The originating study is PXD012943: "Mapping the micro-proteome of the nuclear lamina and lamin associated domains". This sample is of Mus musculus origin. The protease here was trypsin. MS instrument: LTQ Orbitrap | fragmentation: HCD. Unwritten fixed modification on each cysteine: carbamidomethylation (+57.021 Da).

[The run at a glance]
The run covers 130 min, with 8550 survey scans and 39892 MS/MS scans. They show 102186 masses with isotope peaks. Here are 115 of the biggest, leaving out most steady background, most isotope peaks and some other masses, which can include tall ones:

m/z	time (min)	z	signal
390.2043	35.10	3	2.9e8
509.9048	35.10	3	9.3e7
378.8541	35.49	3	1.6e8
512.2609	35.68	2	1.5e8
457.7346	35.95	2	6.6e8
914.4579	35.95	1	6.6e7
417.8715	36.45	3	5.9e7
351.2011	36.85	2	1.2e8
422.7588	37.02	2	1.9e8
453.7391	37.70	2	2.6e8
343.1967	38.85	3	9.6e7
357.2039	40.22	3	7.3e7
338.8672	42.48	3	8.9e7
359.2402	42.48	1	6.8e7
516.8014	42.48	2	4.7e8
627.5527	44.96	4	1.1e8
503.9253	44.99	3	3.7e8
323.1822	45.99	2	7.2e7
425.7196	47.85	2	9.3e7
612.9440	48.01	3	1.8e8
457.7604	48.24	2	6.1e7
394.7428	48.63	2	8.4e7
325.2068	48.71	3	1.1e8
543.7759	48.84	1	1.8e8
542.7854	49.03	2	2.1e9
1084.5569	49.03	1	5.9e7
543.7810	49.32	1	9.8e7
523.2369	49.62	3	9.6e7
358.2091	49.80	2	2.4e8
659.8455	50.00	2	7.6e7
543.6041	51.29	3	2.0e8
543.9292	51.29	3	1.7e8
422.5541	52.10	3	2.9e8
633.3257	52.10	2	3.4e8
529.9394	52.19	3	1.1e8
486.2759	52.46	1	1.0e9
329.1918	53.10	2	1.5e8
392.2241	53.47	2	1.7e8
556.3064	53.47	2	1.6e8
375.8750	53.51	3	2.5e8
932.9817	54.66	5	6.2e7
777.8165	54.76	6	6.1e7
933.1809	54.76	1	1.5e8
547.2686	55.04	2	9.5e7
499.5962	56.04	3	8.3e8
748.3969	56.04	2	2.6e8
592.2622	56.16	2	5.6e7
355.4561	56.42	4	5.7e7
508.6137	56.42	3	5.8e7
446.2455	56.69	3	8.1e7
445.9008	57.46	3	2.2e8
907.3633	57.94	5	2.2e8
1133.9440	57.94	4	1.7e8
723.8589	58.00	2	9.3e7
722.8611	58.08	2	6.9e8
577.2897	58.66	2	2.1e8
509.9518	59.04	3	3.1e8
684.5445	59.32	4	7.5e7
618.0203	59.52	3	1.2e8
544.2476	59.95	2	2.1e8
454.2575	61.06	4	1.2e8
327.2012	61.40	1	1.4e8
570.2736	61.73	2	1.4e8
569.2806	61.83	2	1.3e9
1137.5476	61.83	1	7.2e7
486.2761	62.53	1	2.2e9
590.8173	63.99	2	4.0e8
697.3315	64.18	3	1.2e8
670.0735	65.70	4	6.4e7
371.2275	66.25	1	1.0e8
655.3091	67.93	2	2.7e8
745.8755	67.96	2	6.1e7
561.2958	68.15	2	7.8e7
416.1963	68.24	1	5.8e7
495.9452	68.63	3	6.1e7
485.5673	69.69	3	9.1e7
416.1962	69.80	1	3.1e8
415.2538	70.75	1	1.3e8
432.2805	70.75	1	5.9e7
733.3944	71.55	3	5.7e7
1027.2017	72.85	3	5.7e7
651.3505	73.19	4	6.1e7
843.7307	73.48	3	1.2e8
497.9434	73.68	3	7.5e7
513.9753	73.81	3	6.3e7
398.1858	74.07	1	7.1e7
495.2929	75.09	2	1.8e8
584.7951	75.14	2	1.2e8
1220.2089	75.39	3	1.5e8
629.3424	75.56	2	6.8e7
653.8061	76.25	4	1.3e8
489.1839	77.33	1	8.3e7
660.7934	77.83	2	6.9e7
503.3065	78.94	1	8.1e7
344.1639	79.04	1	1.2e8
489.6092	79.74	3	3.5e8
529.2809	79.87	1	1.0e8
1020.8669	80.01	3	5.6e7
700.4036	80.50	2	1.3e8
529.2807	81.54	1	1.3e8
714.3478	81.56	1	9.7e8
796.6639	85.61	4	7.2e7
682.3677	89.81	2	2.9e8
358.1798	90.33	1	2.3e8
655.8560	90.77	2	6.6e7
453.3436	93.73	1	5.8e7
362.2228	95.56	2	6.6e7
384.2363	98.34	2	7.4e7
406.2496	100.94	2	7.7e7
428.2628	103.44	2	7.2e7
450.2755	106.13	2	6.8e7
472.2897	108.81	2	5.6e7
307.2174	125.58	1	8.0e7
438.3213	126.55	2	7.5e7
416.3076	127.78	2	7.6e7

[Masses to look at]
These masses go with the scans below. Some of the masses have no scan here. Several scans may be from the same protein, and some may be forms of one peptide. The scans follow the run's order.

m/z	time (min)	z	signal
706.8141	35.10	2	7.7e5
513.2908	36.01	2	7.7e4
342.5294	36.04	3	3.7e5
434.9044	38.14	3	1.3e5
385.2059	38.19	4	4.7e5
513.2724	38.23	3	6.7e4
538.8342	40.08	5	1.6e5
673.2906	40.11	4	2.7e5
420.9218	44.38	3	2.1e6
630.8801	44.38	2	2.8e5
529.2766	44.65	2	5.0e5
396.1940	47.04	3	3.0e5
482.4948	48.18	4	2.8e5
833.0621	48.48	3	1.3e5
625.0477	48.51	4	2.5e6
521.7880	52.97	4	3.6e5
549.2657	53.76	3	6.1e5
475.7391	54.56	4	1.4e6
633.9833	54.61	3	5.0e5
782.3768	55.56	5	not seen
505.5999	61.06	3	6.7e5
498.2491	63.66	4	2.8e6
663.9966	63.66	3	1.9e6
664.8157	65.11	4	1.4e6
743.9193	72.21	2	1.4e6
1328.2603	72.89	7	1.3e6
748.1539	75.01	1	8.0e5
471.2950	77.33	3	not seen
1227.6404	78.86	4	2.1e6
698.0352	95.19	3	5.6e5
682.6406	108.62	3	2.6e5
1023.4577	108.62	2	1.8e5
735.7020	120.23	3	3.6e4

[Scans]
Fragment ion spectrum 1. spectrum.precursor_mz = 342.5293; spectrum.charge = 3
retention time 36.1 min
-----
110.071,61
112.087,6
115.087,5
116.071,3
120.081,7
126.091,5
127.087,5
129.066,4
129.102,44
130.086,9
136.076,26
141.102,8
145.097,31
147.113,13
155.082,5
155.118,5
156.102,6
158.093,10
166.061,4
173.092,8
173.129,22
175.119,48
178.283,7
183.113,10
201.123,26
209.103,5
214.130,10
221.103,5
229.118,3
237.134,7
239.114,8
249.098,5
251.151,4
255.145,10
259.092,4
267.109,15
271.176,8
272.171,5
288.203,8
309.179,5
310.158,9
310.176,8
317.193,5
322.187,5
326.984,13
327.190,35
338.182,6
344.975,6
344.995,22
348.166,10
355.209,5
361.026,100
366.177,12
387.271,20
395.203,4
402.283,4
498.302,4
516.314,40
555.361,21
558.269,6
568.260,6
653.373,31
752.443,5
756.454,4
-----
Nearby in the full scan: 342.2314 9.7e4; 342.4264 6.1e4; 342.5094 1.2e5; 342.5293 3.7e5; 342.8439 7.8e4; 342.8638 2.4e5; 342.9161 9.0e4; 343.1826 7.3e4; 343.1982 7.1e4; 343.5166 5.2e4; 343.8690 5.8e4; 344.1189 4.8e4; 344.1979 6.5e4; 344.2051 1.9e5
Top hit: TATVHEVIR
Confidence: 99%
Other contenders: none
Protein: Origin recognition complex subunit 1 (Orc1, Q9Z1N2)
Interpreted peaks: y1 (175.119) | y2 (288.203) | y3 (387.271) | y4 (516.314) | y5 (653.373) | y5++ (327.190) | y6 (752.443) | b2 (173.092) | y1-NH3 (158.093) | y2-NH3 (271.176) | y4-H2O (498.302) | b2-H2O (155.082) | a2 (145.097) | int TVH (338.182) | int VHE-H2O (348.166) | int VHE (366.177) | immonium H (110.071) | immonium R-NH3 (112.087)

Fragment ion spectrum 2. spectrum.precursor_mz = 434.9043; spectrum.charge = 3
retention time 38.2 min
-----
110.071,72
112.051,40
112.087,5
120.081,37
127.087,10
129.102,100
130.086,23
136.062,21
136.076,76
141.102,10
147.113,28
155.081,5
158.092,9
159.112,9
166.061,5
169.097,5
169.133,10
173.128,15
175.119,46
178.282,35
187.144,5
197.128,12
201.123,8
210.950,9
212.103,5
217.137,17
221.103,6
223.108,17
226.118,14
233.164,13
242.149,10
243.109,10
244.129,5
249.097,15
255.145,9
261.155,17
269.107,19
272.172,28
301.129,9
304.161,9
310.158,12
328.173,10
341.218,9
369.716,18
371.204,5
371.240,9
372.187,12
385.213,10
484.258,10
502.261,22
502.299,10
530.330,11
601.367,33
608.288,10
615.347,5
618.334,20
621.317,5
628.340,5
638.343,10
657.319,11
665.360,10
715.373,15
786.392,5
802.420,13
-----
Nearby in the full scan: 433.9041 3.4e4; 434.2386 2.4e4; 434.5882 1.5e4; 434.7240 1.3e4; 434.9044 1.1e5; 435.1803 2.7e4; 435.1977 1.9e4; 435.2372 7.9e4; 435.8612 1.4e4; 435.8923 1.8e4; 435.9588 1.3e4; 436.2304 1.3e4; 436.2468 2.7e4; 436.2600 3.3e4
Top hit: KMLQHYLQNK
Confidence: 99%
Other contenders: none
Protein: Nucleoporin NUP188 (Nup188, Q6ZQH8)
Interpreted peaks: y1 (147.113) | y2 (261.155) | y4 (502.299) | y5 (665.360) | y6 (802.420) | b5 (638.343) | y1-H2O (129.102) | y1-NH3 (130.086) | y2-NH3 (244.129) | y3-H2O (371.204) | y3-NH3 (372.187) | b4-NH3 (484.258) | b5-NH3 (621.317) | immonium H (110.071) | immonium Y (136.076)

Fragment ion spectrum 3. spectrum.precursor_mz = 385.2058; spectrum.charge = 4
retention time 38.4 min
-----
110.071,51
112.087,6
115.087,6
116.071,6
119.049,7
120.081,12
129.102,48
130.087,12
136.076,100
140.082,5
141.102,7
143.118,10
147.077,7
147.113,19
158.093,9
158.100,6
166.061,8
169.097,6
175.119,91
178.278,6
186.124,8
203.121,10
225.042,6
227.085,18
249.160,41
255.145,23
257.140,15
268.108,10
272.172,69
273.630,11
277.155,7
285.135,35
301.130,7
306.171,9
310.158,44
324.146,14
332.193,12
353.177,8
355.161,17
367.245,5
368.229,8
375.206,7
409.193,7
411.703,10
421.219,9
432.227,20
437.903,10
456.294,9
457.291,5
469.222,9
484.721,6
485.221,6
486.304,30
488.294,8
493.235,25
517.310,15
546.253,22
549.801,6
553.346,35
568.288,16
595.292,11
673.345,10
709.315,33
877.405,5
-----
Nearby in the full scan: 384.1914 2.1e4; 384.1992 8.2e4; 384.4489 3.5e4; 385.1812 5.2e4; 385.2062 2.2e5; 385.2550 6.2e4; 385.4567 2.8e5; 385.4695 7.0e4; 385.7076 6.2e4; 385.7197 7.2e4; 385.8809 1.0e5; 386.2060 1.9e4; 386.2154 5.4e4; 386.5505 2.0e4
Top hit: YIYHRHDPALPR
Confidence: 99%
Other contenders: none
Protein: Nucleoporin NUP188 (Nup188, Q6ZQH8)
Interpreted peaks: y1 (175.119) | y2 (272.172) | y4 (456.294) | y5 (553.346) | y9++ (549.801) | y10+++ (421.219) | b2 (277.155) | b7++ (493.235) | y1-NH3 (158.093) | y2-NH3 (255.145) | y3-H2O (367.245) | y3-NH3 (368.229) | b7-NH3++ (484.721) | b11-H2O++ (673.345) | a2 (249.160) | int PA-CO (141.102) | int PA (169.097) | int YH (301.130) | int RHD (409.193) | int HRHD (546.253) | immonium H (110.071) | immonium R-NH3 (112.087) | immonium Y (136.076) | b7-NH3++ 13C (485.221)

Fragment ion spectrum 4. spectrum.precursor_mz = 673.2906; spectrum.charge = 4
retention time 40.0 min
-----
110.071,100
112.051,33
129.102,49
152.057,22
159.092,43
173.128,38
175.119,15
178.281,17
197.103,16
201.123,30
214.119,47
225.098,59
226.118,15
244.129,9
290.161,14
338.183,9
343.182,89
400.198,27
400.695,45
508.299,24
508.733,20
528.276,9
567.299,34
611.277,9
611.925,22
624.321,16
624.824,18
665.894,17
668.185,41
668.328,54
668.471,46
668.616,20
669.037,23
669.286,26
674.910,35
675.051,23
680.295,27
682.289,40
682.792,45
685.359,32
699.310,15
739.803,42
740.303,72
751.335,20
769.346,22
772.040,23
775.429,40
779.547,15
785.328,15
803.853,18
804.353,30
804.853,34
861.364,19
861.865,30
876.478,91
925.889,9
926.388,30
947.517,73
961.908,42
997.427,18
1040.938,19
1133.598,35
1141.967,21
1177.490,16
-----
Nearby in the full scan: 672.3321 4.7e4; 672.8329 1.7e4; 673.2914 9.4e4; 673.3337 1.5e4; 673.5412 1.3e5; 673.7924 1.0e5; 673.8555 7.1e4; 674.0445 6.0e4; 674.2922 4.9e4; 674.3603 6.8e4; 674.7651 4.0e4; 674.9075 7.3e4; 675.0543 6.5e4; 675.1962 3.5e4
Top hit: HSLASDSAAEDKDSMETDDCPRPR
Confidence: 99%
Other contenders: none
Protein: Nucleoporin NUP188 (Nup188, Q6ZQH8)
Interpreted peaks: y1 (175.119) | y5 (685.359) | y5++ (343.182) | y6++ (400.695) | y8++ (508.733) | y11++ (682.289) | y12++ (739.803) | y13++ (803.853) | y14++ (861.364) | y15++ (925.889) | b2 (225.098) | b3 (338.183) | b6 (611.277) | b8 (769.346) | y4-NH3 (508.299) | y5-NH3 (668.328) | b7-H2O (680.295) | b8-H2O (751.335) | a2 (197.103) | prec-NH3++++ (669.037) | immonium H (110.071) | prec-NH3++++ 13C (669.286) | y11++ 13C (682.792) | y12++ 13C (740.303) | y13++ 13C (804.353) | y13++ 13C2 (804.853) | y14++ 13C (861.865)
Likely co-fragmented peptide: VNWATTPSSQKK (2+, m/z 673.86): b2 (214.119) | b3 (400.198) | y7 (775.429) | y8 (876.478) | y9 (947.517) | y10 (1133.598)

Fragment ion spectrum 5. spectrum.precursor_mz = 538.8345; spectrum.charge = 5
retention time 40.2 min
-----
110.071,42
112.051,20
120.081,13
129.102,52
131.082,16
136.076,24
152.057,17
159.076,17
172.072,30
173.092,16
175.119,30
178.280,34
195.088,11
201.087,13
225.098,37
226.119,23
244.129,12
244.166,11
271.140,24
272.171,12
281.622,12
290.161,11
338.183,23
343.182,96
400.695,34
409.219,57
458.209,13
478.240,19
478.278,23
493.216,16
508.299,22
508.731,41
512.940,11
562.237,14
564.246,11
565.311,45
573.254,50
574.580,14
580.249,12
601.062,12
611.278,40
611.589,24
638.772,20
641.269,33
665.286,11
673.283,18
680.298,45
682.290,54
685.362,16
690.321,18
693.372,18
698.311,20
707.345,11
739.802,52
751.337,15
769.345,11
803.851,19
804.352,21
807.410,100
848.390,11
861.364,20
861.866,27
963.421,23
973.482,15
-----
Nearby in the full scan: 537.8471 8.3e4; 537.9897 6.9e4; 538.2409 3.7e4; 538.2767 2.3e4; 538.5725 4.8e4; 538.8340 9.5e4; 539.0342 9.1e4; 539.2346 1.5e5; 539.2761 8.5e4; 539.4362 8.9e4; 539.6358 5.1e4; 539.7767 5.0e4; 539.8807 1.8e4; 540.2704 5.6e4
Same neutral mass as scan 4, at another charge and at about the same time. Recurring here: scan 4's y5, y5++, y6++, y8++, y11++, y12++, y13++ and y14++.
Top hit: HSLASDSAAEDKDSMETDDCPRPR
Confidence: 99%
Other contenders: none
Protein: Nucleoporin NUP188 (Nup188, Q6ZQH8)
Interpreted peaks: y1 (175.119) | y2 (272.171) | y5 (685.362) | y5++ (343.182) | y6++ (400.695) | y7++ (458.209) | y8++ (508.731) | y9++ (573.254) | y10++ (638.772) | y11++ (682.290) | y12++ (739.802) | y13++ (803.851) | y14++ (861.364) | y14+++ (574.580) | y16+++ (641.269) | b2 (225.098) | b3 (338.183) | b4 (409.219) | b6 (611.278) | b7 (698.311) | b8 (769.345) | y4-NH3 (508.299) | y9-H2O++ (564.246) | y11-H2O++ (673.283) | b5-H2O (478.240) | b7-H2O (680.298) | b8-H2O (751.337) | int AS-CO (131.082) | int AS (159.076) | int AE-CO (173.092) | int AE (201.087) | int DK (244.129) | immonium H (110.071) | y13++ 13C (804.352) | y14++ 13C (861.866)

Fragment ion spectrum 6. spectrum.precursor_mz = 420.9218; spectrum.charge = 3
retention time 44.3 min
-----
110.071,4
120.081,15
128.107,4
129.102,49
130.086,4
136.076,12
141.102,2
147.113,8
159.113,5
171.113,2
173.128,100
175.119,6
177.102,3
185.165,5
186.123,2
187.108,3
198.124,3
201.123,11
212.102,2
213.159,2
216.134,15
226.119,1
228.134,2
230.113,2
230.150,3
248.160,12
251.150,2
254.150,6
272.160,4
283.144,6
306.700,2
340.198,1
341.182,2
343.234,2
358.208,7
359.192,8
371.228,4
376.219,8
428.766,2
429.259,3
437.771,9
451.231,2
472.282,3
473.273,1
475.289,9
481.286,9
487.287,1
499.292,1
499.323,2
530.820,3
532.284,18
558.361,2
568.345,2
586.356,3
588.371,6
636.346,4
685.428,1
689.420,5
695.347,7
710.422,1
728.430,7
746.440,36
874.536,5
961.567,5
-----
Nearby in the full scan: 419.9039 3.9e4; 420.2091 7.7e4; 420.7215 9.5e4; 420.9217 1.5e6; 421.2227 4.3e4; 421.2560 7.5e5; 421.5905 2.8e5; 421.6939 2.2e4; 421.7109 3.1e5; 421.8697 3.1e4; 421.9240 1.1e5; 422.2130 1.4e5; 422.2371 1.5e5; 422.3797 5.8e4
Top hit: SLVSKGTLVQTK
Confidence: 99%
Other contenders: none
Protein: Histone H1.3 (H1-3, P43277) (or a close relative)
Interpreted peaks: y1 (147.113) | y2 (248.160) | y3 (376.219) | y4 (475.289) | y5 (588.371) | y6 (689.420) | y7 (746.440) | y8 (874.536) | y8++ (437.771) | y9 (961.567) | y9++ (481.286) | y10++ (530.820) | b2 (201.123) | y1-H2O (129.102) | y1-NH3 (130.086) | y2-H2O (230.150) | y3-H2O (358.208) | y3-NH3 (359.192) | y7-H2O (728.430) | y8-H2O++ (428.766) | y8-NH3++ (429.259) | y9-H2O++ (472.282) | a2 (173.128) | int VS-CO (159.113) | int LV-CO (185.165) | int KG (186.123) | int VS (187.108) | int SK-H2O (198.124) | int QT-H2O (212.102) | int LV (213.159) | int SK (216.134) | int VQ (228.134) | int QT (230.113) | int GTL-H2O (254.150) | int GTL (272.160) | int GTLV (371.228)

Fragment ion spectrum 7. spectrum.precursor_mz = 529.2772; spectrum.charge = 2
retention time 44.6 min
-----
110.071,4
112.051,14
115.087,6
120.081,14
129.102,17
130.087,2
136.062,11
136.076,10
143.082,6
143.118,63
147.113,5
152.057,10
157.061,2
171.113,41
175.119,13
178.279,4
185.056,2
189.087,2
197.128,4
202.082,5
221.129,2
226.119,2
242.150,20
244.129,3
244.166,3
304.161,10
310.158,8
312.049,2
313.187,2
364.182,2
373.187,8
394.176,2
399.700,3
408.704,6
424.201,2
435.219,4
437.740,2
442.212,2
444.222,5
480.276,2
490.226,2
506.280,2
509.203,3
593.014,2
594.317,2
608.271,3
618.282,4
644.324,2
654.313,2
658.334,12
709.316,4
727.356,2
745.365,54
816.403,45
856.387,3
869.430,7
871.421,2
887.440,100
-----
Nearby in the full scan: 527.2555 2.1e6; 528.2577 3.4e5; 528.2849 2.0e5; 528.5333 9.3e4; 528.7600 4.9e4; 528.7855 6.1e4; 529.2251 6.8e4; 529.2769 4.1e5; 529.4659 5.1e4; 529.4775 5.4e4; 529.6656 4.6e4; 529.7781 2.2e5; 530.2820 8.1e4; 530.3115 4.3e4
Top hit: AVAASK(bio)ER
Confidence: 90%
Other contenders: none
Protein: Histone H1.3 (H1-3, P43277) (or a close relative)
Interpreted peaks: y1 (175.119) | y2 (304.161) | y3 (658.334) | y4 (745.365) | y4++ (373.187) | y5 (816.403) | y5++ (408.704) | y6 (887.440) | y6++ (444.222) | b2 (171.113) | b3 (242.150) | b4 (313.187) | y4-H2O (727.356) | y4-H2O++ (364.182) | y5-H2O++ (399.700) | y6-H2O (869.430) | y6-H2O++ (435.219) | a2 (143.118) | int AA-CO (115.087) | int AA (143.082) | int SK(bio)-H2O (424.201) | int SK(bio) (442.212)

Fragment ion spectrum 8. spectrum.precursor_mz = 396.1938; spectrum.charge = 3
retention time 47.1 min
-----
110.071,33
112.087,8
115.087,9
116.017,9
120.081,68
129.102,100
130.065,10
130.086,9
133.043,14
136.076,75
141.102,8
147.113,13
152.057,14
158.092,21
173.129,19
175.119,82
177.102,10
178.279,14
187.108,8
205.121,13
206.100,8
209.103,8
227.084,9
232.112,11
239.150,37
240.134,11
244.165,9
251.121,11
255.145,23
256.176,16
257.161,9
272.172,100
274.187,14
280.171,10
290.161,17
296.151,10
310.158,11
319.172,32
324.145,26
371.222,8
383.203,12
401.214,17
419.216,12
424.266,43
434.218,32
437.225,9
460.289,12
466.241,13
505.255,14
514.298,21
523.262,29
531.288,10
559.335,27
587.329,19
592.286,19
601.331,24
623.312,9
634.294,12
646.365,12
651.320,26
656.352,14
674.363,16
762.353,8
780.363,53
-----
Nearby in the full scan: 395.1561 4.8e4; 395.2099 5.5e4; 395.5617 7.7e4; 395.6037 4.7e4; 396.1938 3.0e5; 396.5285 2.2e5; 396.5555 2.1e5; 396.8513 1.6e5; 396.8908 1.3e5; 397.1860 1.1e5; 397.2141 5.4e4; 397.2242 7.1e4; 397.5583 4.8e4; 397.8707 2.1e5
Top hit: MFKEQGFGSR
Confidence: 98%
Other contenders: none
Protein: Nucleoporin NUP188 (Nup188, Q6ZQH8)
Interpreted peaks: y1 (175.119) | y3 (319.172) | y4 (466.241) | y5 (523.262) | y6 (651.320) | y7 (780.363) | y1-NH3 (158.092) | y5-H2O (505.255) | y6-NH3 (634.294) | y7-H2O (762.353) | b5-NH3++ (324.145) | a2 (251.121) | immonium R-NH3 (112.087) | immonium F (120.081)
Likely co-fragmented peptide: VRPAYSLEPR (3+, m/z 396.56): b2 (256.176) | y2 (272.172) | y3 (401.214) | b4 (424.266) | y4 (514.298) | b5 (587.329) | y5 (601.331) | b6 (674.363)

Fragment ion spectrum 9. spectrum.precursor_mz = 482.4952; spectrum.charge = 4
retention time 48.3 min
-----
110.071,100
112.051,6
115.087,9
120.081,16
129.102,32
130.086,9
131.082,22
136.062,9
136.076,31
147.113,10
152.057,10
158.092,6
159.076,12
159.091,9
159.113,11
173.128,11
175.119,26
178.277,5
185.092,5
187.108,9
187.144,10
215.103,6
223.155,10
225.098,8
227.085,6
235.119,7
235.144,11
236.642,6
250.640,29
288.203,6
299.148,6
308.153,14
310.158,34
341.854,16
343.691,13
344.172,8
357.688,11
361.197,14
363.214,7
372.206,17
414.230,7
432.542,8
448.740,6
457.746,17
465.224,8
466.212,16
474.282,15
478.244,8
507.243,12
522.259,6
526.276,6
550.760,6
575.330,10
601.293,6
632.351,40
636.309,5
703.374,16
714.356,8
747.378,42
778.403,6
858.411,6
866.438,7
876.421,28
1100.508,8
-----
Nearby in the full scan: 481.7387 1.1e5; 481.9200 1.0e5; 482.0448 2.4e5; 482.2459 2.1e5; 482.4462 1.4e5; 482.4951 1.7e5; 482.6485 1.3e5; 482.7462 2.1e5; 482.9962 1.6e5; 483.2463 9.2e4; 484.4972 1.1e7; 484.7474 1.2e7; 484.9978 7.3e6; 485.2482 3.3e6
Top hit: HKPHDVLSHEDGTLWR
Confidence: 99%
Other contenders: none
Protein: Nucleoporin NUP188 (Nup188, Q6ZQH8)
Interpreted peaks: y1 (175.119) | y2 (361.197) | y3 (474.282) | y4 (575.330) | y5 (632.351) | y6 (747.378) | y7 (876.421) | y8++ (507.243) | y9 (1100.508) | y9++ (550.760) | y13+++ (522.259) | b3 (363.214) | b4++ (250.640) | b5++ (308.153) | b6++ (357.688) | b7++ (414.230) | b8++ (457.746) | b9++ (526.276) | b11+++ (432.542) | y1-NH3 (158.092) | y2-NH3 (344.172) | y7-H2O (858.411) | b5-H2O++ (299.148) | b8-H2O++ (448.740) | int GT-CO (131.082) | int GT (159.076) | int DV-CO (187.108) | int DV (215.103) | int SH (225.098) | int PH (235.119) | int KPHD (478.244) | immonium H (110.071) | immonium W (159.091)

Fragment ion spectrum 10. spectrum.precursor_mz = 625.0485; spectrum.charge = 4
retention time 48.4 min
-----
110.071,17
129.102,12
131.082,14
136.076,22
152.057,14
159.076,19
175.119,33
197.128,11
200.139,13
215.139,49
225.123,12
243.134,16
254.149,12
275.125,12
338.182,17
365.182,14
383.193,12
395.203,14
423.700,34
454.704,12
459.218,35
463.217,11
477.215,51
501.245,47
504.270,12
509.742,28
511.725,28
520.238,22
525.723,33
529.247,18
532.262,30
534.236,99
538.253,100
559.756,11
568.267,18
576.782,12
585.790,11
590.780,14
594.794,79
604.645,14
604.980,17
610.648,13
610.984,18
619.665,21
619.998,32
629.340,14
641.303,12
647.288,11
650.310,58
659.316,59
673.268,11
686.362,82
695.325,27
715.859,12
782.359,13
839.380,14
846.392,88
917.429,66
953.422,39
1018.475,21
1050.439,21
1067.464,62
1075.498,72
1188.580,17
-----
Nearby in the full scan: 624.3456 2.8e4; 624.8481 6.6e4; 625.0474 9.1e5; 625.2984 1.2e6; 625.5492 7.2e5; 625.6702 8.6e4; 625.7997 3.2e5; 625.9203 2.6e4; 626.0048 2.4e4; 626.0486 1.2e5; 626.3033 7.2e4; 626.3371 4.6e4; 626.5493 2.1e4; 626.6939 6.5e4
Top hit: TGVHHYSGNNIELGTACGKYYR
Confidence: 99%
Other contenders: none
Protein: Large ribosomal subunit protein eL30 (Rpl30, P62889)
Interpreted peaks: y1 (175.119) | y2 (338.182) | y3 (501.245) | y4 (629.340) | y5 (686.362) | y6 (846.392) | y6++ (423.700) | y7 (917.429) | y7++ (459.218) | y8 (1018.475) | y8++ (509.742) | y9 (1075.498) | y9++ (538.253) | y10 (1188.580) | y10++ (594.794) | y11++ (659.316) | y12++ (715.859) | b2 (159.076) | b4 (395.203) | b5 (532.262) | b6 (695.325) | b7 (782.359) | b8 (839.380) | b9 (953.422) | b9++ (477.215) | b10 (1067.464) | b10++ (534.236) | b11++ (590.780) | y9-H2O++ (529.247) | y10-H2O++ (585.790) | y11-H2O++ (650.310) | b10-NH3 (1050.439) | b10-NH3++ (525.723) | a2 (131.082) | a5 (504.270) | int IE-CO (215.139) | int IE-H2O (225.123) | int IE (243.134) | int HH (275.125) | immonium H (110.071) | immonium Y (136.076)

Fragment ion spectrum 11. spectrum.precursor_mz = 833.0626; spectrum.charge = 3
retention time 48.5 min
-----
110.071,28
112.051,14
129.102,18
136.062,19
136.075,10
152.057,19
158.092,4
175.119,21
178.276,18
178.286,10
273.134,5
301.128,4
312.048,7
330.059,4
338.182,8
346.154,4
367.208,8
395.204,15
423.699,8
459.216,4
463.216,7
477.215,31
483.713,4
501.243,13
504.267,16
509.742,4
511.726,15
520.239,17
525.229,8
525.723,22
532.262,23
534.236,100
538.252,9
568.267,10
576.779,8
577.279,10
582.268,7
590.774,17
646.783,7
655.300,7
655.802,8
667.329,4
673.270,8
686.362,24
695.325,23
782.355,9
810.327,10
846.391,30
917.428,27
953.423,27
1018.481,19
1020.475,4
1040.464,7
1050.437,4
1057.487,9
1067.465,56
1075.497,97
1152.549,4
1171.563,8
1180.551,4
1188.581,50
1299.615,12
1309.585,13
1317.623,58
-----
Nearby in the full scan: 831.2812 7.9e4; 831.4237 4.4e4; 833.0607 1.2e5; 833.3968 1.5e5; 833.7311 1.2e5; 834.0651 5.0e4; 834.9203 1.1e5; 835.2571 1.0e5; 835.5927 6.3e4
Same neutral mass as scan 10, at another charge and at about the same time. Recurring here: that scan's y6++, y7, y7++, y8, y8++, y9, y9++ and y10.
Top hit: TGVHHYSGNNIELGTACGKYYR
Confidence: 99%
Other contenders: none
Protein: Large ribosomal subunit protein eL30 (Rpl30, P62889)
Interpreted peaks: y1 (175.119) | y2 (338.182) | y3 (501.243) | y5 (686.362) | y6 (846.391) | y6++ (423.699) | y7 (917.428) | y7++ (459.216) | y8 (1018.481) | y8++ (509.742) | y9 (1075.497) | y9++ (538.252) | y10 (1188.581) | y11 (1317.623) | b4 (395.204) | b5 (532.262) | b6 (695.325) | b7 (782.355) | b9 (953.423) | b9++ (477.215) | b10 (1067.465) | b10++ (534.236) | b11 (1180.551) | b11++ (590.774) | b12 (1309.585) | b12++ (655.300) | y1-NH3 (158.092) | y9-H2O (1057.487) | y10-NH3 (1171.563) | y11-H2O (1299.615) | b10-NH3 (1050.437) | b10-H2O++ (525.229) | b10-NH3++ (525.723) | b11-NH3++ (582.268) | b12-NH3++ (646.783) | a4 (367.208) | a5 (504.267) | a6 (667.329) | a11 (1152.549) | int HY-CO (273.134) | int HY (301.128) | int CGK (346.154) | immonium H (110.071) | immonium Y (136.075) | b12++ 13C (655.802)

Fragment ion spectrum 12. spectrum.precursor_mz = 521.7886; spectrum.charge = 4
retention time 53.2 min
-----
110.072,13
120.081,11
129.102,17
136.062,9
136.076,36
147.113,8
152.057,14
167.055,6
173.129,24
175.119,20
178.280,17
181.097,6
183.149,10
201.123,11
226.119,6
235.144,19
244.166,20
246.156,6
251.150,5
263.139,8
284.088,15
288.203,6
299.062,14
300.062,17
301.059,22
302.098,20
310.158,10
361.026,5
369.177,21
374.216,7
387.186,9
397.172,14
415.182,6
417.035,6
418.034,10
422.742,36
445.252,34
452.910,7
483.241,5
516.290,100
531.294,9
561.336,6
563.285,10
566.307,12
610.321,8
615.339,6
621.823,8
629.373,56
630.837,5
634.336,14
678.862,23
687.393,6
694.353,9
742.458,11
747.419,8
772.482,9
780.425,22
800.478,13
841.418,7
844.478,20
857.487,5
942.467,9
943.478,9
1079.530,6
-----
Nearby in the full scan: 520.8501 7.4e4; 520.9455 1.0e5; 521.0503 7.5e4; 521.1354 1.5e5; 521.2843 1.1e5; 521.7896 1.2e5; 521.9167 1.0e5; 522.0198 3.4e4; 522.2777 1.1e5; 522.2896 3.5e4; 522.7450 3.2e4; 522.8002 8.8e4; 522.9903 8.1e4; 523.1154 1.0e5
Top hit: IHQHVLPQGQGMLSGIGRR
Confidence: 90%
Other contenders: none
Protein: Nuclear pore complex protein Nup133 (Nup133, Q8R0G9)
Interpreted peaks: y1 (175.119) | y8++ (445.252) | y11++ (566.307) | y13++ (678.862) | y13+++ (452.910) | b2 (251.150) | b5 (615.339) | y12-NH3++ (621.823) | immonium H (110.072)
Likely co-fragmented peptide: EGDLLAAQAR (2+, m/z 522.28): y2 (246.156) | b3 (302.098) | y3 (374.216) | b4 (415.182) | y5 (516.290) | y6 (629.373) | y7 (742.458) | y8 (857.487)

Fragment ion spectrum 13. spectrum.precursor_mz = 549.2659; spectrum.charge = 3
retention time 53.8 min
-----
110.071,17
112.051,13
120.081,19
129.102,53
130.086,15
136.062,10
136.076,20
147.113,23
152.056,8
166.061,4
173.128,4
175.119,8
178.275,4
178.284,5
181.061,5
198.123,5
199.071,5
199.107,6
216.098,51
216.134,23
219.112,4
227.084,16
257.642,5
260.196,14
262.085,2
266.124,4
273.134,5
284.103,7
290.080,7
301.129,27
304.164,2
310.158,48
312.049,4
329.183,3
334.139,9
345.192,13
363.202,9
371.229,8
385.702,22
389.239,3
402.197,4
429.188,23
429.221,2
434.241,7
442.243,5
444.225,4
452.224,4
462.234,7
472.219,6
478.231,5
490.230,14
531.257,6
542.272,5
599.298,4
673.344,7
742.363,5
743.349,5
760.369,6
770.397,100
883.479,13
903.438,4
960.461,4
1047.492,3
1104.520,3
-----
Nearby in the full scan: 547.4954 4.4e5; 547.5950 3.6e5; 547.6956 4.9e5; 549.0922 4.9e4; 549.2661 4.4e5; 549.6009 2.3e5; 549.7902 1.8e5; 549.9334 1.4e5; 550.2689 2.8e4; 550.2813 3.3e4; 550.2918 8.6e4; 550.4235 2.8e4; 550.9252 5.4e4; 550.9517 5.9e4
Top hit: YHQIGSGK(bio)CEIK
Confidence: 90%
Other contenders: none
Protein: Heterogeneous nuclear ribonucleoprotein D-like (Hnrnpdl, Q9Z130)
Interpreted peaks: y1 (147.113) | y2 (260.196) | y3 (389.239) | y5 (903.438) | y5++ (452.224) | y6 (960.461) | y7 (1047.492) | y8 (1104.520) | b2 (301.129) | b3 (429.188) | b4 (542.272) | b5 (599.298) | b7 (743.349) | y1-H2O (129.102) | y1-NH3 (130.086) | y3-H2O (371.229) | y4-H2O (531.257) | y6-NH3++ (472.219) | a2 (273.134) | immonium H (110.071) | immonium Y (136.076)

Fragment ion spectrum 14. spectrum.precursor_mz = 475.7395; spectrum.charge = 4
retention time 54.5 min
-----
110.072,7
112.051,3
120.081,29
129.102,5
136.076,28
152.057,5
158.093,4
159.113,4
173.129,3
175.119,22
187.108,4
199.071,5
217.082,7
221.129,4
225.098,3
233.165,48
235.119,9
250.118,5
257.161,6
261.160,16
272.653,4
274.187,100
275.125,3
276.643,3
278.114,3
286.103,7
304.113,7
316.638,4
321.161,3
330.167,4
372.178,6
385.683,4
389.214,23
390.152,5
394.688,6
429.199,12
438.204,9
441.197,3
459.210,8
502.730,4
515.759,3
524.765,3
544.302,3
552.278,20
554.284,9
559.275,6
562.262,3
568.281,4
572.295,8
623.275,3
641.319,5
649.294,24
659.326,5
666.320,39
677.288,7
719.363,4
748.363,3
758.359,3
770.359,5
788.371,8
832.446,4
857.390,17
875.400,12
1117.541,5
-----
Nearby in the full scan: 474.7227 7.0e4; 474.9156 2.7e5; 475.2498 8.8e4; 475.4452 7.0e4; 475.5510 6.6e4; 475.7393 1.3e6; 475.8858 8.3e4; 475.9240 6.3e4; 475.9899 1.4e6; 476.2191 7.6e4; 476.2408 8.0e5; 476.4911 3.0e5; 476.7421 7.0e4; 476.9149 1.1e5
Top hit: IFPHHSISESVNYDVR
Confidence: 99%
Other contenders: none
Protein: Nuclear pore complex protein Nup133 (Nup133, Q8R0G9)
Interpreted peaks: y1 (175.119) | y2 (274.187) | y3 (389.214) | y4 (552.278) | y4++ (276.643) | y5 (666.320) | b2 (261.160) | b6 (719.363) | b7 (832.446) | b9++ (524.765) | b10++ (568.281) | y1-NH3 (158.093) | y2-NH3 (257.161) | y5-NH3 (649.294) | y6-NH3 (748.363) | b9-H2O++ (515.759) | b10-H2O (1117.541) | b10-H2O++ (559.275) | a2 (233.165) | int SV-CO (159.113) | int SV (187.108) | int SE-H2O (199.071) | int SE (217.082) | int HS (225.098) | int PH (235.119) | int NY-CO (250.118) | int HH (275.125) | int NY (278.114) | int SES-H2O (286.103) | int SES (304.113) | int ISE (330.167) | int PHH (372.178) | int PHHS (459.210) | int PHHSI (572.295) | int PHHSIS (659.326) | immonium H (110.072) | immonium F (120.081) | immonium Y (136.076)

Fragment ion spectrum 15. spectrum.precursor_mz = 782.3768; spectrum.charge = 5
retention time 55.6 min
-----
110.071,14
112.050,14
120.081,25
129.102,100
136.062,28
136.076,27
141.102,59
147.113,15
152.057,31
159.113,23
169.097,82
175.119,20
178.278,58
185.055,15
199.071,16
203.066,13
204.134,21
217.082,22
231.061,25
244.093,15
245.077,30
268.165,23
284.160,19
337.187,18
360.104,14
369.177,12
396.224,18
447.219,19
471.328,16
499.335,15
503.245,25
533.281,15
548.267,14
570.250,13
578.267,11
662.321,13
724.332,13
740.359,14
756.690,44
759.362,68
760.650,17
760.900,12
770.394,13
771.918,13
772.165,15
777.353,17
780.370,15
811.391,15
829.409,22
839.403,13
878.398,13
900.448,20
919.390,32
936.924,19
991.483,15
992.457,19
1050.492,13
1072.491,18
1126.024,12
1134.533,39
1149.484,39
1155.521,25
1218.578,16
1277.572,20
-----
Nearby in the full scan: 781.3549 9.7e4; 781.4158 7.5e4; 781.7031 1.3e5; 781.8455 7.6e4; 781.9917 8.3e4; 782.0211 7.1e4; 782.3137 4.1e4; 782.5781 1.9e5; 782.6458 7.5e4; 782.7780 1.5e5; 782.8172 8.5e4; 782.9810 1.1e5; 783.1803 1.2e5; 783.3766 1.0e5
Top hit: TKGDTPASAAGDTLSVPAPAVQHEDTIKTECPNTNEGK
Confidence: 99%
Other contenders: none
Protein: a variant or close relative of MICOS complex subunit Mic60 (Immt, Q8CAQ8)
Interpreted peaks: y1 (147.113) | y2 (204.134) | y4 (447.219) | y5 (548.267) | y7 (759.362) | y8 (919.390) | y10 (1149.484) | y11 (1277.572) | y16++ (936.924) | y18++ (1050.492) | y19+++ (724.332) | y20++ (1134.533) | y20+++ (756.690) | y21+++ (780.370) | y22++ (1218.578) | b5 (503.245) | b9 (829.409) | b10 (900.448) | b12 (1072.491) | y1-H2O (129.102) | y20-NH3++ (1126.024) | b8-H2O (740.359) | b9-H2O (811.391) | b13-H2O (1155.521) | b13-H2O++ (578.267) | int AGD (244.093) | int VPA (268.165) | int SVP (284.160) | int PAPA (337.187) | int PAVQ (396.224) | int PAVQH (533.281) | int PAVQHE (662.321) | immonium H (110.071)

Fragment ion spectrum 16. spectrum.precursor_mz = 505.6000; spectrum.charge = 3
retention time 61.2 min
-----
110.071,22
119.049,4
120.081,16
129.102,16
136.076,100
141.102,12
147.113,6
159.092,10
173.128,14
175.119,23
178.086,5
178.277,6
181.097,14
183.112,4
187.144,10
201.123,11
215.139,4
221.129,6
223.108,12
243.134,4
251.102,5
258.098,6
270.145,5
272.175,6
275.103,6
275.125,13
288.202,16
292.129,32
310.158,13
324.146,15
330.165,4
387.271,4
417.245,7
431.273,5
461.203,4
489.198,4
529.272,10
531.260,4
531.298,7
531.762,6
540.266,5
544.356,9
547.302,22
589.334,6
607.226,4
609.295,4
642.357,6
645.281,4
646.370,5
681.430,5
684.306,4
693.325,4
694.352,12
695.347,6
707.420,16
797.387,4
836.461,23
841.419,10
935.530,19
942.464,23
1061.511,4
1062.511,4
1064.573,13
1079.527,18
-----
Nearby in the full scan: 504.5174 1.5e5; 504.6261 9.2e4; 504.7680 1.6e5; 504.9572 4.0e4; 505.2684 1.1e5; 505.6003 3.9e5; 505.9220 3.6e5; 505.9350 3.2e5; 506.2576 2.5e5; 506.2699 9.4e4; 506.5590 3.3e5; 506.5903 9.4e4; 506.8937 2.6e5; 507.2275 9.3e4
Top hit: YSSLEVEYLQKR
Confidence: 99%
Other contenders: none
Protein: Nuclear pore complex protein Nup133 (Nup133, Q8R0G9)
Interpreted peaks: y1 (175.119) | y3 (431.273) | y4 (544.356) | y5 (707.420) | y6 (836.461) | y7 (935.530) | y8 (1064.573) | y9++ (589.334) | b2 (251.102) | a2 (223.108) | int SLE (330.165) | immonium Y (136.076)

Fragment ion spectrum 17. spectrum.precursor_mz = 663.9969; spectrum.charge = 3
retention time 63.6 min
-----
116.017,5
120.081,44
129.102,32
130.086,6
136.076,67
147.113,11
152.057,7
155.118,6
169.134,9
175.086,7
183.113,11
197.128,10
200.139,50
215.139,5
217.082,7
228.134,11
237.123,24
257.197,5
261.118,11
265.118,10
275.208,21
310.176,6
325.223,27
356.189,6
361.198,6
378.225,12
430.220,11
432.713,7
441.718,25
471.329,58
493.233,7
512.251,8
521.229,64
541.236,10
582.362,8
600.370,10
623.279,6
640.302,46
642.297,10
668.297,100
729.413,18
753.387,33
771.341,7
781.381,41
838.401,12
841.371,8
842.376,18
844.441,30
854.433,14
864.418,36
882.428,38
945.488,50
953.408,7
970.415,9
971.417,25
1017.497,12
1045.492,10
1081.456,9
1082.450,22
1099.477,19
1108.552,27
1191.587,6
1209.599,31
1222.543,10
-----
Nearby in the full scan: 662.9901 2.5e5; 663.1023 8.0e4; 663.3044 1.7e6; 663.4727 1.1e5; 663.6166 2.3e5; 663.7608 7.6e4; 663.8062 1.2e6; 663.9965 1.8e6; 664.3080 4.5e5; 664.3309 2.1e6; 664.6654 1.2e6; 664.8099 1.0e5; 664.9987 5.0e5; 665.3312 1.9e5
Top hit: RGFCFITYTDEEPVKK
Confidence: 99%
Other contenders: none
Protein: Heterogeneous nuclear ribonucleoprotein D-like (Hnrnpdl, Q9Z130)
Interpreted peaks: y1 (147.113) | y2 (275.208) | y4 (471.329) | y5 (600.370) | y6 (729.413) | y7 (844.441) | y8 (945.488) | y9 (1108.552) | y10 (1209.599) | b3 (361.198) | b4 (521.229) | b4++ (261.118) | b5 (668.297) | b6 (781.381) | b7 (882.428) | b7++ (441.718) | b8 (1045.492) | y1-H2O (129.102) | y1-NH3 (130.086) | y2-H2O (257.197) | y5-H2O (582.362) | y10-H2O (1191.587) | b7-H2O (864.418) | b7-H2O++ (432.713) | a4 (493.233) | a5 (640.302) | a6 (753.387) | a7 (854.433) | a8 (1017.497) | int PV-CO (169.134) | int PV (197.128) | int IT (215.139) | int TD (217.082) | int TY-CO (237.123) | int TY (265.118) | int PVK (325.223) | immonium F (120.081) | immonium Y (136.076)

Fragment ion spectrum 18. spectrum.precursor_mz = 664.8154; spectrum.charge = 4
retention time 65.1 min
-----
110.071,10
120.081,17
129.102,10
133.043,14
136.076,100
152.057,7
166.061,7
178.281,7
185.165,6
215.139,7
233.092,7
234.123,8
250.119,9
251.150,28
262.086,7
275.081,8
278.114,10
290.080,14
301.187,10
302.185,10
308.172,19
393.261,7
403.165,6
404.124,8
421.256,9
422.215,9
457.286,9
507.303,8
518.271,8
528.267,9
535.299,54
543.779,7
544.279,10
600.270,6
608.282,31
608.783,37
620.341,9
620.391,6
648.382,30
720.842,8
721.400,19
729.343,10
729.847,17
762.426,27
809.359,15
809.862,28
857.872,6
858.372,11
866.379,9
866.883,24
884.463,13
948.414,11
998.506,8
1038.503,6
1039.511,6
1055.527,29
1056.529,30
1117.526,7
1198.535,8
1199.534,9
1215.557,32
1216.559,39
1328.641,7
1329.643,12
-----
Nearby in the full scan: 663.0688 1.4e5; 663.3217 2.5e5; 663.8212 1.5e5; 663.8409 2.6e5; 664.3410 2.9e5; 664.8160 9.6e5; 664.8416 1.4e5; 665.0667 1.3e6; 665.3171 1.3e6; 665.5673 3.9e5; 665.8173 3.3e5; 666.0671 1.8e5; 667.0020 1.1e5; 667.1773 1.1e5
Top hit: LHGLNINYNCEICGNYTYRGPK
Confidence: 99%
Other contenders: none
Protein: Splicing factor 3A subunit 3 (Sf3a3, Q9D554)
Interpreted peaks: y3 (301.187) | y4 (457.286) | y6 (721.400) | y7 (884.463) | y8 (998.506) | y9 (1055.527) | y9++ (528.267) | y10 (1215.557) | y10++ (608.282) | y11 (1328.641) | y12++ (729.343) | y13++ (809.359) | y14++ (866.379) | b2 (251.150) | b3 (308.172) | b4 (421.256) | b5 (535.299) | b6 (648.382) | b7 (762.426) | y1-H2O (129.102) | y9-NH3 (1038.503) | y10-NH3 (1198.535) | y14-NH3++ (857.872) | b5-NH3 (518.271) | a4 (393.261) | a5 (507.303) | a6 (620.391) | int NY-CO (250.119) | int CE-CO (262.086) | int NC (275.081) | int NY (278.114) | int CE (290.080) | int CEI (403.165) | int NCE (404.124) | int HGLN (422.215) | immonium H (110.071) | immonium C(cam) (133.043) | immonium Y (136.076) | y10++ 13C (608.783) | y12++ 13C (729.847) | y13++ 13C (809.862) | y14-NH3++ 13C (858.372) | y9-NH3 13C (1039.511) | y9 13C (1056.529) | y10-NH3 13C (1199.534) | y10 13C (1216.559)

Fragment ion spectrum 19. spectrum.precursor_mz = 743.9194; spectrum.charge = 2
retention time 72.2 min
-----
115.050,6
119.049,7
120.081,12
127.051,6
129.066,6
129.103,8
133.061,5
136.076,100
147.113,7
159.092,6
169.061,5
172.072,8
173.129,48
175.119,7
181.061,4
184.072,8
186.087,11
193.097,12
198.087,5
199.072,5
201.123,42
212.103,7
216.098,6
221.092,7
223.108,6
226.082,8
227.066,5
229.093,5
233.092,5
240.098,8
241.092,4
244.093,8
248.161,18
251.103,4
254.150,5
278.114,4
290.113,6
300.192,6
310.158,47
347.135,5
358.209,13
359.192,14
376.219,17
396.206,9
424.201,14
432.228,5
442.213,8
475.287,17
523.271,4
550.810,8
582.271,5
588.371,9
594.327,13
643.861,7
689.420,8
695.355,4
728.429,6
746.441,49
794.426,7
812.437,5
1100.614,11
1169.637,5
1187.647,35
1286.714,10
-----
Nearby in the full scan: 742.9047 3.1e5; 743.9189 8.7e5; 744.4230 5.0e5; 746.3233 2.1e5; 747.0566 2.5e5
Against scan 6, the neutral mass is about 226.08 Da heavier. Recurring here: scan 6's b2, y1, y2, y3, y4, y5, y6 and y7. Shifted by that mass, divided by the ion's charge: scan 6's y8 to 1100.614, y8++ to 550.810, y9 to 1187.647, y9++ to 594.327, y10++ to 643.861.
Top hit: SLVSK(bio)GTLVQTK
Confidence: 90%
Other contenders: none
Protein: Histone H1.3 (H1-3, P43277) (or a close relative)
Interpreted peaks: y1 (147.113) | y2 (248.161) | y3 (376.219) | y4 (475.287) | y5 (588.371) | y6 (689.420) | y7 (746.441) | y8 (1100.614) | y8++ (550.810) | y9 (1187.647) | y9++ (594.327) | y10 (1286.714) | y10++ (643.861) | b2 (201.123) | b3 (300.192) | y1-H2O (129.103) | y3-H2O (358.209) | y3-NH3 (359.192) | y7-H2O (728.429) | y9-H2O (1169.637) | a2 (173.129) | int SK(bio)-H2O (424.201) | int SK(bio) (442.213)

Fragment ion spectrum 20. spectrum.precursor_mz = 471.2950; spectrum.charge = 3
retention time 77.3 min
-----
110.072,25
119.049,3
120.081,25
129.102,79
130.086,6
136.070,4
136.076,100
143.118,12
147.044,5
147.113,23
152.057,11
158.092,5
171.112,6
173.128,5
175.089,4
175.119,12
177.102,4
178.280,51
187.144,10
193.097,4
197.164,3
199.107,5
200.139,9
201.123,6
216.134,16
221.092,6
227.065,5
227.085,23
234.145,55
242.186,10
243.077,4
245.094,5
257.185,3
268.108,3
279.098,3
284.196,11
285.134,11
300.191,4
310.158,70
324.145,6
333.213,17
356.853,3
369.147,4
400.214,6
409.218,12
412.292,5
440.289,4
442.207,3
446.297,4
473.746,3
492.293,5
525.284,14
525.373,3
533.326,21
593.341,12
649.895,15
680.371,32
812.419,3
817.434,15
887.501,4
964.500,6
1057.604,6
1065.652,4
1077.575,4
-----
Top hit: IKLGLK(bio)SLVSK
Confidence: 90%
Other contenders: none
Protein: Histone H1.3 (H1-3, P43277) (or a close relative)
Interpreted peaks: y1 (147.113) | y2 (234.145) | y3 (333.213) | y4 (446.297) | y5 (533.326) | y6 (887.501) | y8 (1057.604) | y10++ (649.895) | b2 (242.186) | b4 (412.292) | b5 (525.373) | y1-H2O (129.102) | y1-NH3 (130.086) | y2-H2O (216.134) | int LGL (284.196) | int SLV (300.191) | int GLK(bio) (525.284)

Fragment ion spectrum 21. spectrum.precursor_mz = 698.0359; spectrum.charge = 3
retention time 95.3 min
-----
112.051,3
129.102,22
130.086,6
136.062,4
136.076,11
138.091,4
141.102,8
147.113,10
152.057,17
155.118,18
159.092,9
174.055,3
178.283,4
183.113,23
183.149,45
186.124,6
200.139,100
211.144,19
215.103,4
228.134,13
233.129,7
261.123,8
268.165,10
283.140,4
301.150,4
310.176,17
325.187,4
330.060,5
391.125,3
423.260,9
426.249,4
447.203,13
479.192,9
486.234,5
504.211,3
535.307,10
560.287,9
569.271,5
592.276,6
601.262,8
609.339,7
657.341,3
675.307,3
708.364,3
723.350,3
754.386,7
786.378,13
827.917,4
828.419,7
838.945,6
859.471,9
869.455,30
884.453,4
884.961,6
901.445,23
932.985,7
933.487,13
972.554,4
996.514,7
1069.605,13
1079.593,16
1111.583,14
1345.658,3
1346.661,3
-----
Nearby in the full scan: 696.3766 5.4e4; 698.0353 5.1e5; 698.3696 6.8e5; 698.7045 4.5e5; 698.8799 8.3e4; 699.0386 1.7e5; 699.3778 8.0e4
Top hit: NLPLGW(diox)DGKPIPYWLYK
Confidence: 75%
Other contenders: none
Protein: Splicing factor 3A subunit 3 (Sf3a3, Q9D554), if the peptide is right
Interpreted peaks: y1 (147.113) | y2 (310.176) | y3 (423.260) | y4 (609.339) | y6 (869.455) | y8 (1079.593) | y13++ (827.917) | y14++ (884.453) | y15++ (932.985) | b2 (228.134) | b3 (325.187) | y1-H2O (129.102) | y1-NH3 (130.086) | a2 (200.139) | int PLG (268.165) | int DGK (301.150) | int GW(diox)D (391.125) | int PYW (447.203) | int PLGW(diox) (486.234) | int LGW(diox)D (504.211) | int IPYW (560.287) | int PLGW(diox)D (601.262) | int PIPYW (657.341) | int PYWLY (723.350) | immonium Y (136.076) | immonium W (159.092) | y13++ 13C (828.419) | y14++ 13C (884.961) | y15++ 13C (933.487)

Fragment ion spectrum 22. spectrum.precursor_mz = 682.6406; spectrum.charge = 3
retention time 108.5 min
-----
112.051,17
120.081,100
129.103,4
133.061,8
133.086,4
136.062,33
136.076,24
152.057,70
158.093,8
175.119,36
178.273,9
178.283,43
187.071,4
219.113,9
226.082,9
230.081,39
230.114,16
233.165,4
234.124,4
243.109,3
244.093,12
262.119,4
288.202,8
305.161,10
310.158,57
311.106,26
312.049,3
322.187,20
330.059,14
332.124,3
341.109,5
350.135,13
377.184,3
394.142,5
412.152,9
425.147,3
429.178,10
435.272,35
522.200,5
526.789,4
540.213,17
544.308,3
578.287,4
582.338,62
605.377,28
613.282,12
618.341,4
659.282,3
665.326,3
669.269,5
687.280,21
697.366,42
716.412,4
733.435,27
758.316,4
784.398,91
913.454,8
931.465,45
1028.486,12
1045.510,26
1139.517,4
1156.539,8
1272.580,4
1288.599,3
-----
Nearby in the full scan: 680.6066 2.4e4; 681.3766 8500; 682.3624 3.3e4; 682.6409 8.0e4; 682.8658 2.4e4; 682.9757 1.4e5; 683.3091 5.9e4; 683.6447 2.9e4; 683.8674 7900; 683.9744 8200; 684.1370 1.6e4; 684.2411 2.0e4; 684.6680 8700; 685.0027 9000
Top hit: YM(ox)TQFADQNFSDFLFR
Confidence: 99%
Other contenders: none
Protein: Nuclear pore complex protein Nup133 (Nup133, Q8R0G9)
Interpreted peaks: y1 (175.119) | y2 (322.187) | y3 (435.272) | y4 (582.338) | y5 (697.366) | y6 (784.398) | y7 (931.465) | y8 (1045.510) | y10 (1288.599) | b2 (311.106) | b3 (412.152) | b4 (540.213) | b5 (687.280) | b6 (758.316) | y1-NH3 (158.093) | y2-NH3 (305.161) | y7-H2O (913.454) | y8-NH3 (1028.486) | y9-NH3 (1156.539) | y9-H2O++ (578.287) | b3-H2O (394.142) | b4-H2O (522.200) | b5-H2O (669.269) | a5 (659.282) | int AD (187.071) | int FA (219.113) | int TQ (230.114) | int NF-CO (234.124) | int QN (243.109) | int DQ (244.093) | int NF (262.119) | int FSD-H2O (332.124) | int FSD (350.135) | int TQF (377.184) | immonium F (120.081) | immonium Y (136.076)

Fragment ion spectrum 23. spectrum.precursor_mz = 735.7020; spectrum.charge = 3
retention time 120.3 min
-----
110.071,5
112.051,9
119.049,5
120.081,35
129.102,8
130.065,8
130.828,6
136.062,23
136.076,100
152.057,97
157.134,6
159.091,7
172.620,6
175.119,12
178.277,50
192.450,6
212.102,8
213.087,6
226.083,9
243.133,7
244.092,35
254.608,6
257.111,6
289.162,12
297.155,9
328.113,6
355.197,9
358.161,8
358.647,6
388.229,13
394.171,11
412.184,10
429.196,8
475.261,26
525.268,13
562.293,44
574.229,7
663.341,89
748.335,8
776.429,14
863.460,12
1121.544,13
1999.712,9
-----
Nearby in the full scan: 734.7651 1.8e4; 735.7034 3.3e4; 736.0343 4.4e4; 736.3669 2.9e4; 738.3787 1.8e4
Top hit: ENVSLLAEDLEESLTSSVGGR
Confidence: 99%
Other contenders: none
Protein: Nuclear pore complex protein Nup133 (Nup133, Q8R0G9)
Interpreted peaks: y1 (175.119) | y3 (289.162) | y4 (388.229) | y5 (475.261) | y6 (562.293) | y7 (663.341) | y8 (776.429) | y9 (863.460) | y11 (1121.544) | b2 (244.092) | b2-H2O (226.083) | b4-H2O (412.184) | b5-H2O (525.268) | int EDL (358.161) | int LAED (429.196)

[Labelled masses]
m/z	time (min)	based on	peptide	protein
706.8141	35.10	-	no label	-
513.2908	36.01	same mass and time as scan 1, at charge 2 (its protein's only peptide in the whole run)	TATVHEVIR	Orc1 (rests on one peptide)
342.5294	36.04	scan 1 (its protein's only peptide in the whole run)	TATVHEVIR	Orc1 (rests on one peptide)
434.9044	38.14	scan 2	KMLQHYLQNK	Nup188
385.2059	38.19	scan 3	YIYHRHDPALPR	Nup188
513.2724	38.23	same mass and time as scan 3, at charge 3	YIYHRHDPALPR	Nup188
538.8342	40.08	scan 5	HSLASDSAAEDKDSMETDDCPRPR	Nup188
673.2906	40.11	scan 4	HSLASDSAAEDKDSMETDDCPRPR	Nup188
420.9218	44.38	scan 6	SLVSKGTLVQTK	H1-3 (or a close relative)
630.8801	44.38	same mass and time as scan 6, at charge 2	SLVSKGTLVQTK	H1-3 (or a close relative)
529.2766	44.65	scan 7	AVAASK(bio)ER	H1-3 (or a close relative)
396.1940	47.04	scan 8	MFKEQGFGSR	Nup188
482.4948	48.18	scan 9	HKPHDVLSHEDGTLWR	Nup188
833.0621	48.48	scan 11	TGVHHYSGNNIELGTACGKYYR	Rpl30
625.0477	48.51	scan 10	TGVHHYSGNNIELGTACGKYYR	Rpl30
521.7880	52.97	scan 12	IHQHVLPQGQGMLSGIGRR	Nup133
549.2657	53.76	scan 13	YHQIGSGK(bio)CEIK	Hnrnpdl
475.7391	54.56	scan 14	IFPHHSISESVNYDVR	Nup133
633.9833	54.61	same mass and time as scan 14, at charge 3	IFPHHSISESVNYDVR	Nup133
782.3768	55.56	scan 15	TKGDTPASAAGDTLSVPAPAVQHEDTIKTECPNTNEGK	a variant or close relative of Immt
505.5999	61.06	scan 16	YSSLEVEYLQKR	Nup133
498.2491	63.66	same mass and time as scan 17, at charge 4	RGFCFITYTDEEPVKK	Hnrnpdl
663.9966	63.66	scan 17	RGFCFITYTDEEPVKK	Hnrnpdl
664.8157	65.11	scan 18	LHGLNINYNCEICGNYTYRGPK	Sf3a3
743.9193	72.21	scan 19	SLVSK(bio)GTLVQTK	H1-3 (or a close relative)
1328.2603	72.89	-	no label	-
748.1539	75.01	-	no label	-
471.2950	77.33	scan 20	IKLGLK(bio)SLVSK	H1-3 (or a close relative)
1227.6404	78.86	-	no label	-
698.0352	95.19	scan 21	NLPLGW(diox)DGKPIPYWLYK (uncertain)	Sf3a3, if the peptide is right
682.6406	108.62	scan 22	YM(ox)TQFADQNFSDFLFR	Nup133
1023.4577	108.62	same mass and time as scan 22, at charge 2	YM(ox)TQFADQNFSDFLFR	Nup133
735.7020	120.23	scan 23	ENVSLLAEDLEESLTSSVGGR	Nup133

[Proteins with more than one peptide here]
- Scans 2, 3, 4, 5, 8 and 9: 5 peptides of Nucleoporin NUP188 (Nup188, Q6ZQH8). These scans cover residues 238-247, 480-495, 858-869, 1251-1274 and 1496-1505 of its 1759 residues.
- Scans 6, 7, 19 and 20: 3 peptides of Histone H1.3 (H1-3, P43277). These scans cover residues 48-55 and 81-98 of its 221 residues. Each could also come from a close relative.
- Scans 12, 14, 16, 22 and 23: 5 peptides of Nuclear pore complex protein Nup133 (Nup133, Q8R0G9). These scans cover residues 66-81, 239-257, 476-496, 831-842 and 887-902 of its 1155 residues.
- Scans 13 and 17: 2 peptides of Heterogeneous nuclear ribonucleoprotein D-like (Hnrnpdl, Q9Z130). These scans cover residues 155-170 and 176-187 of its 301 residues.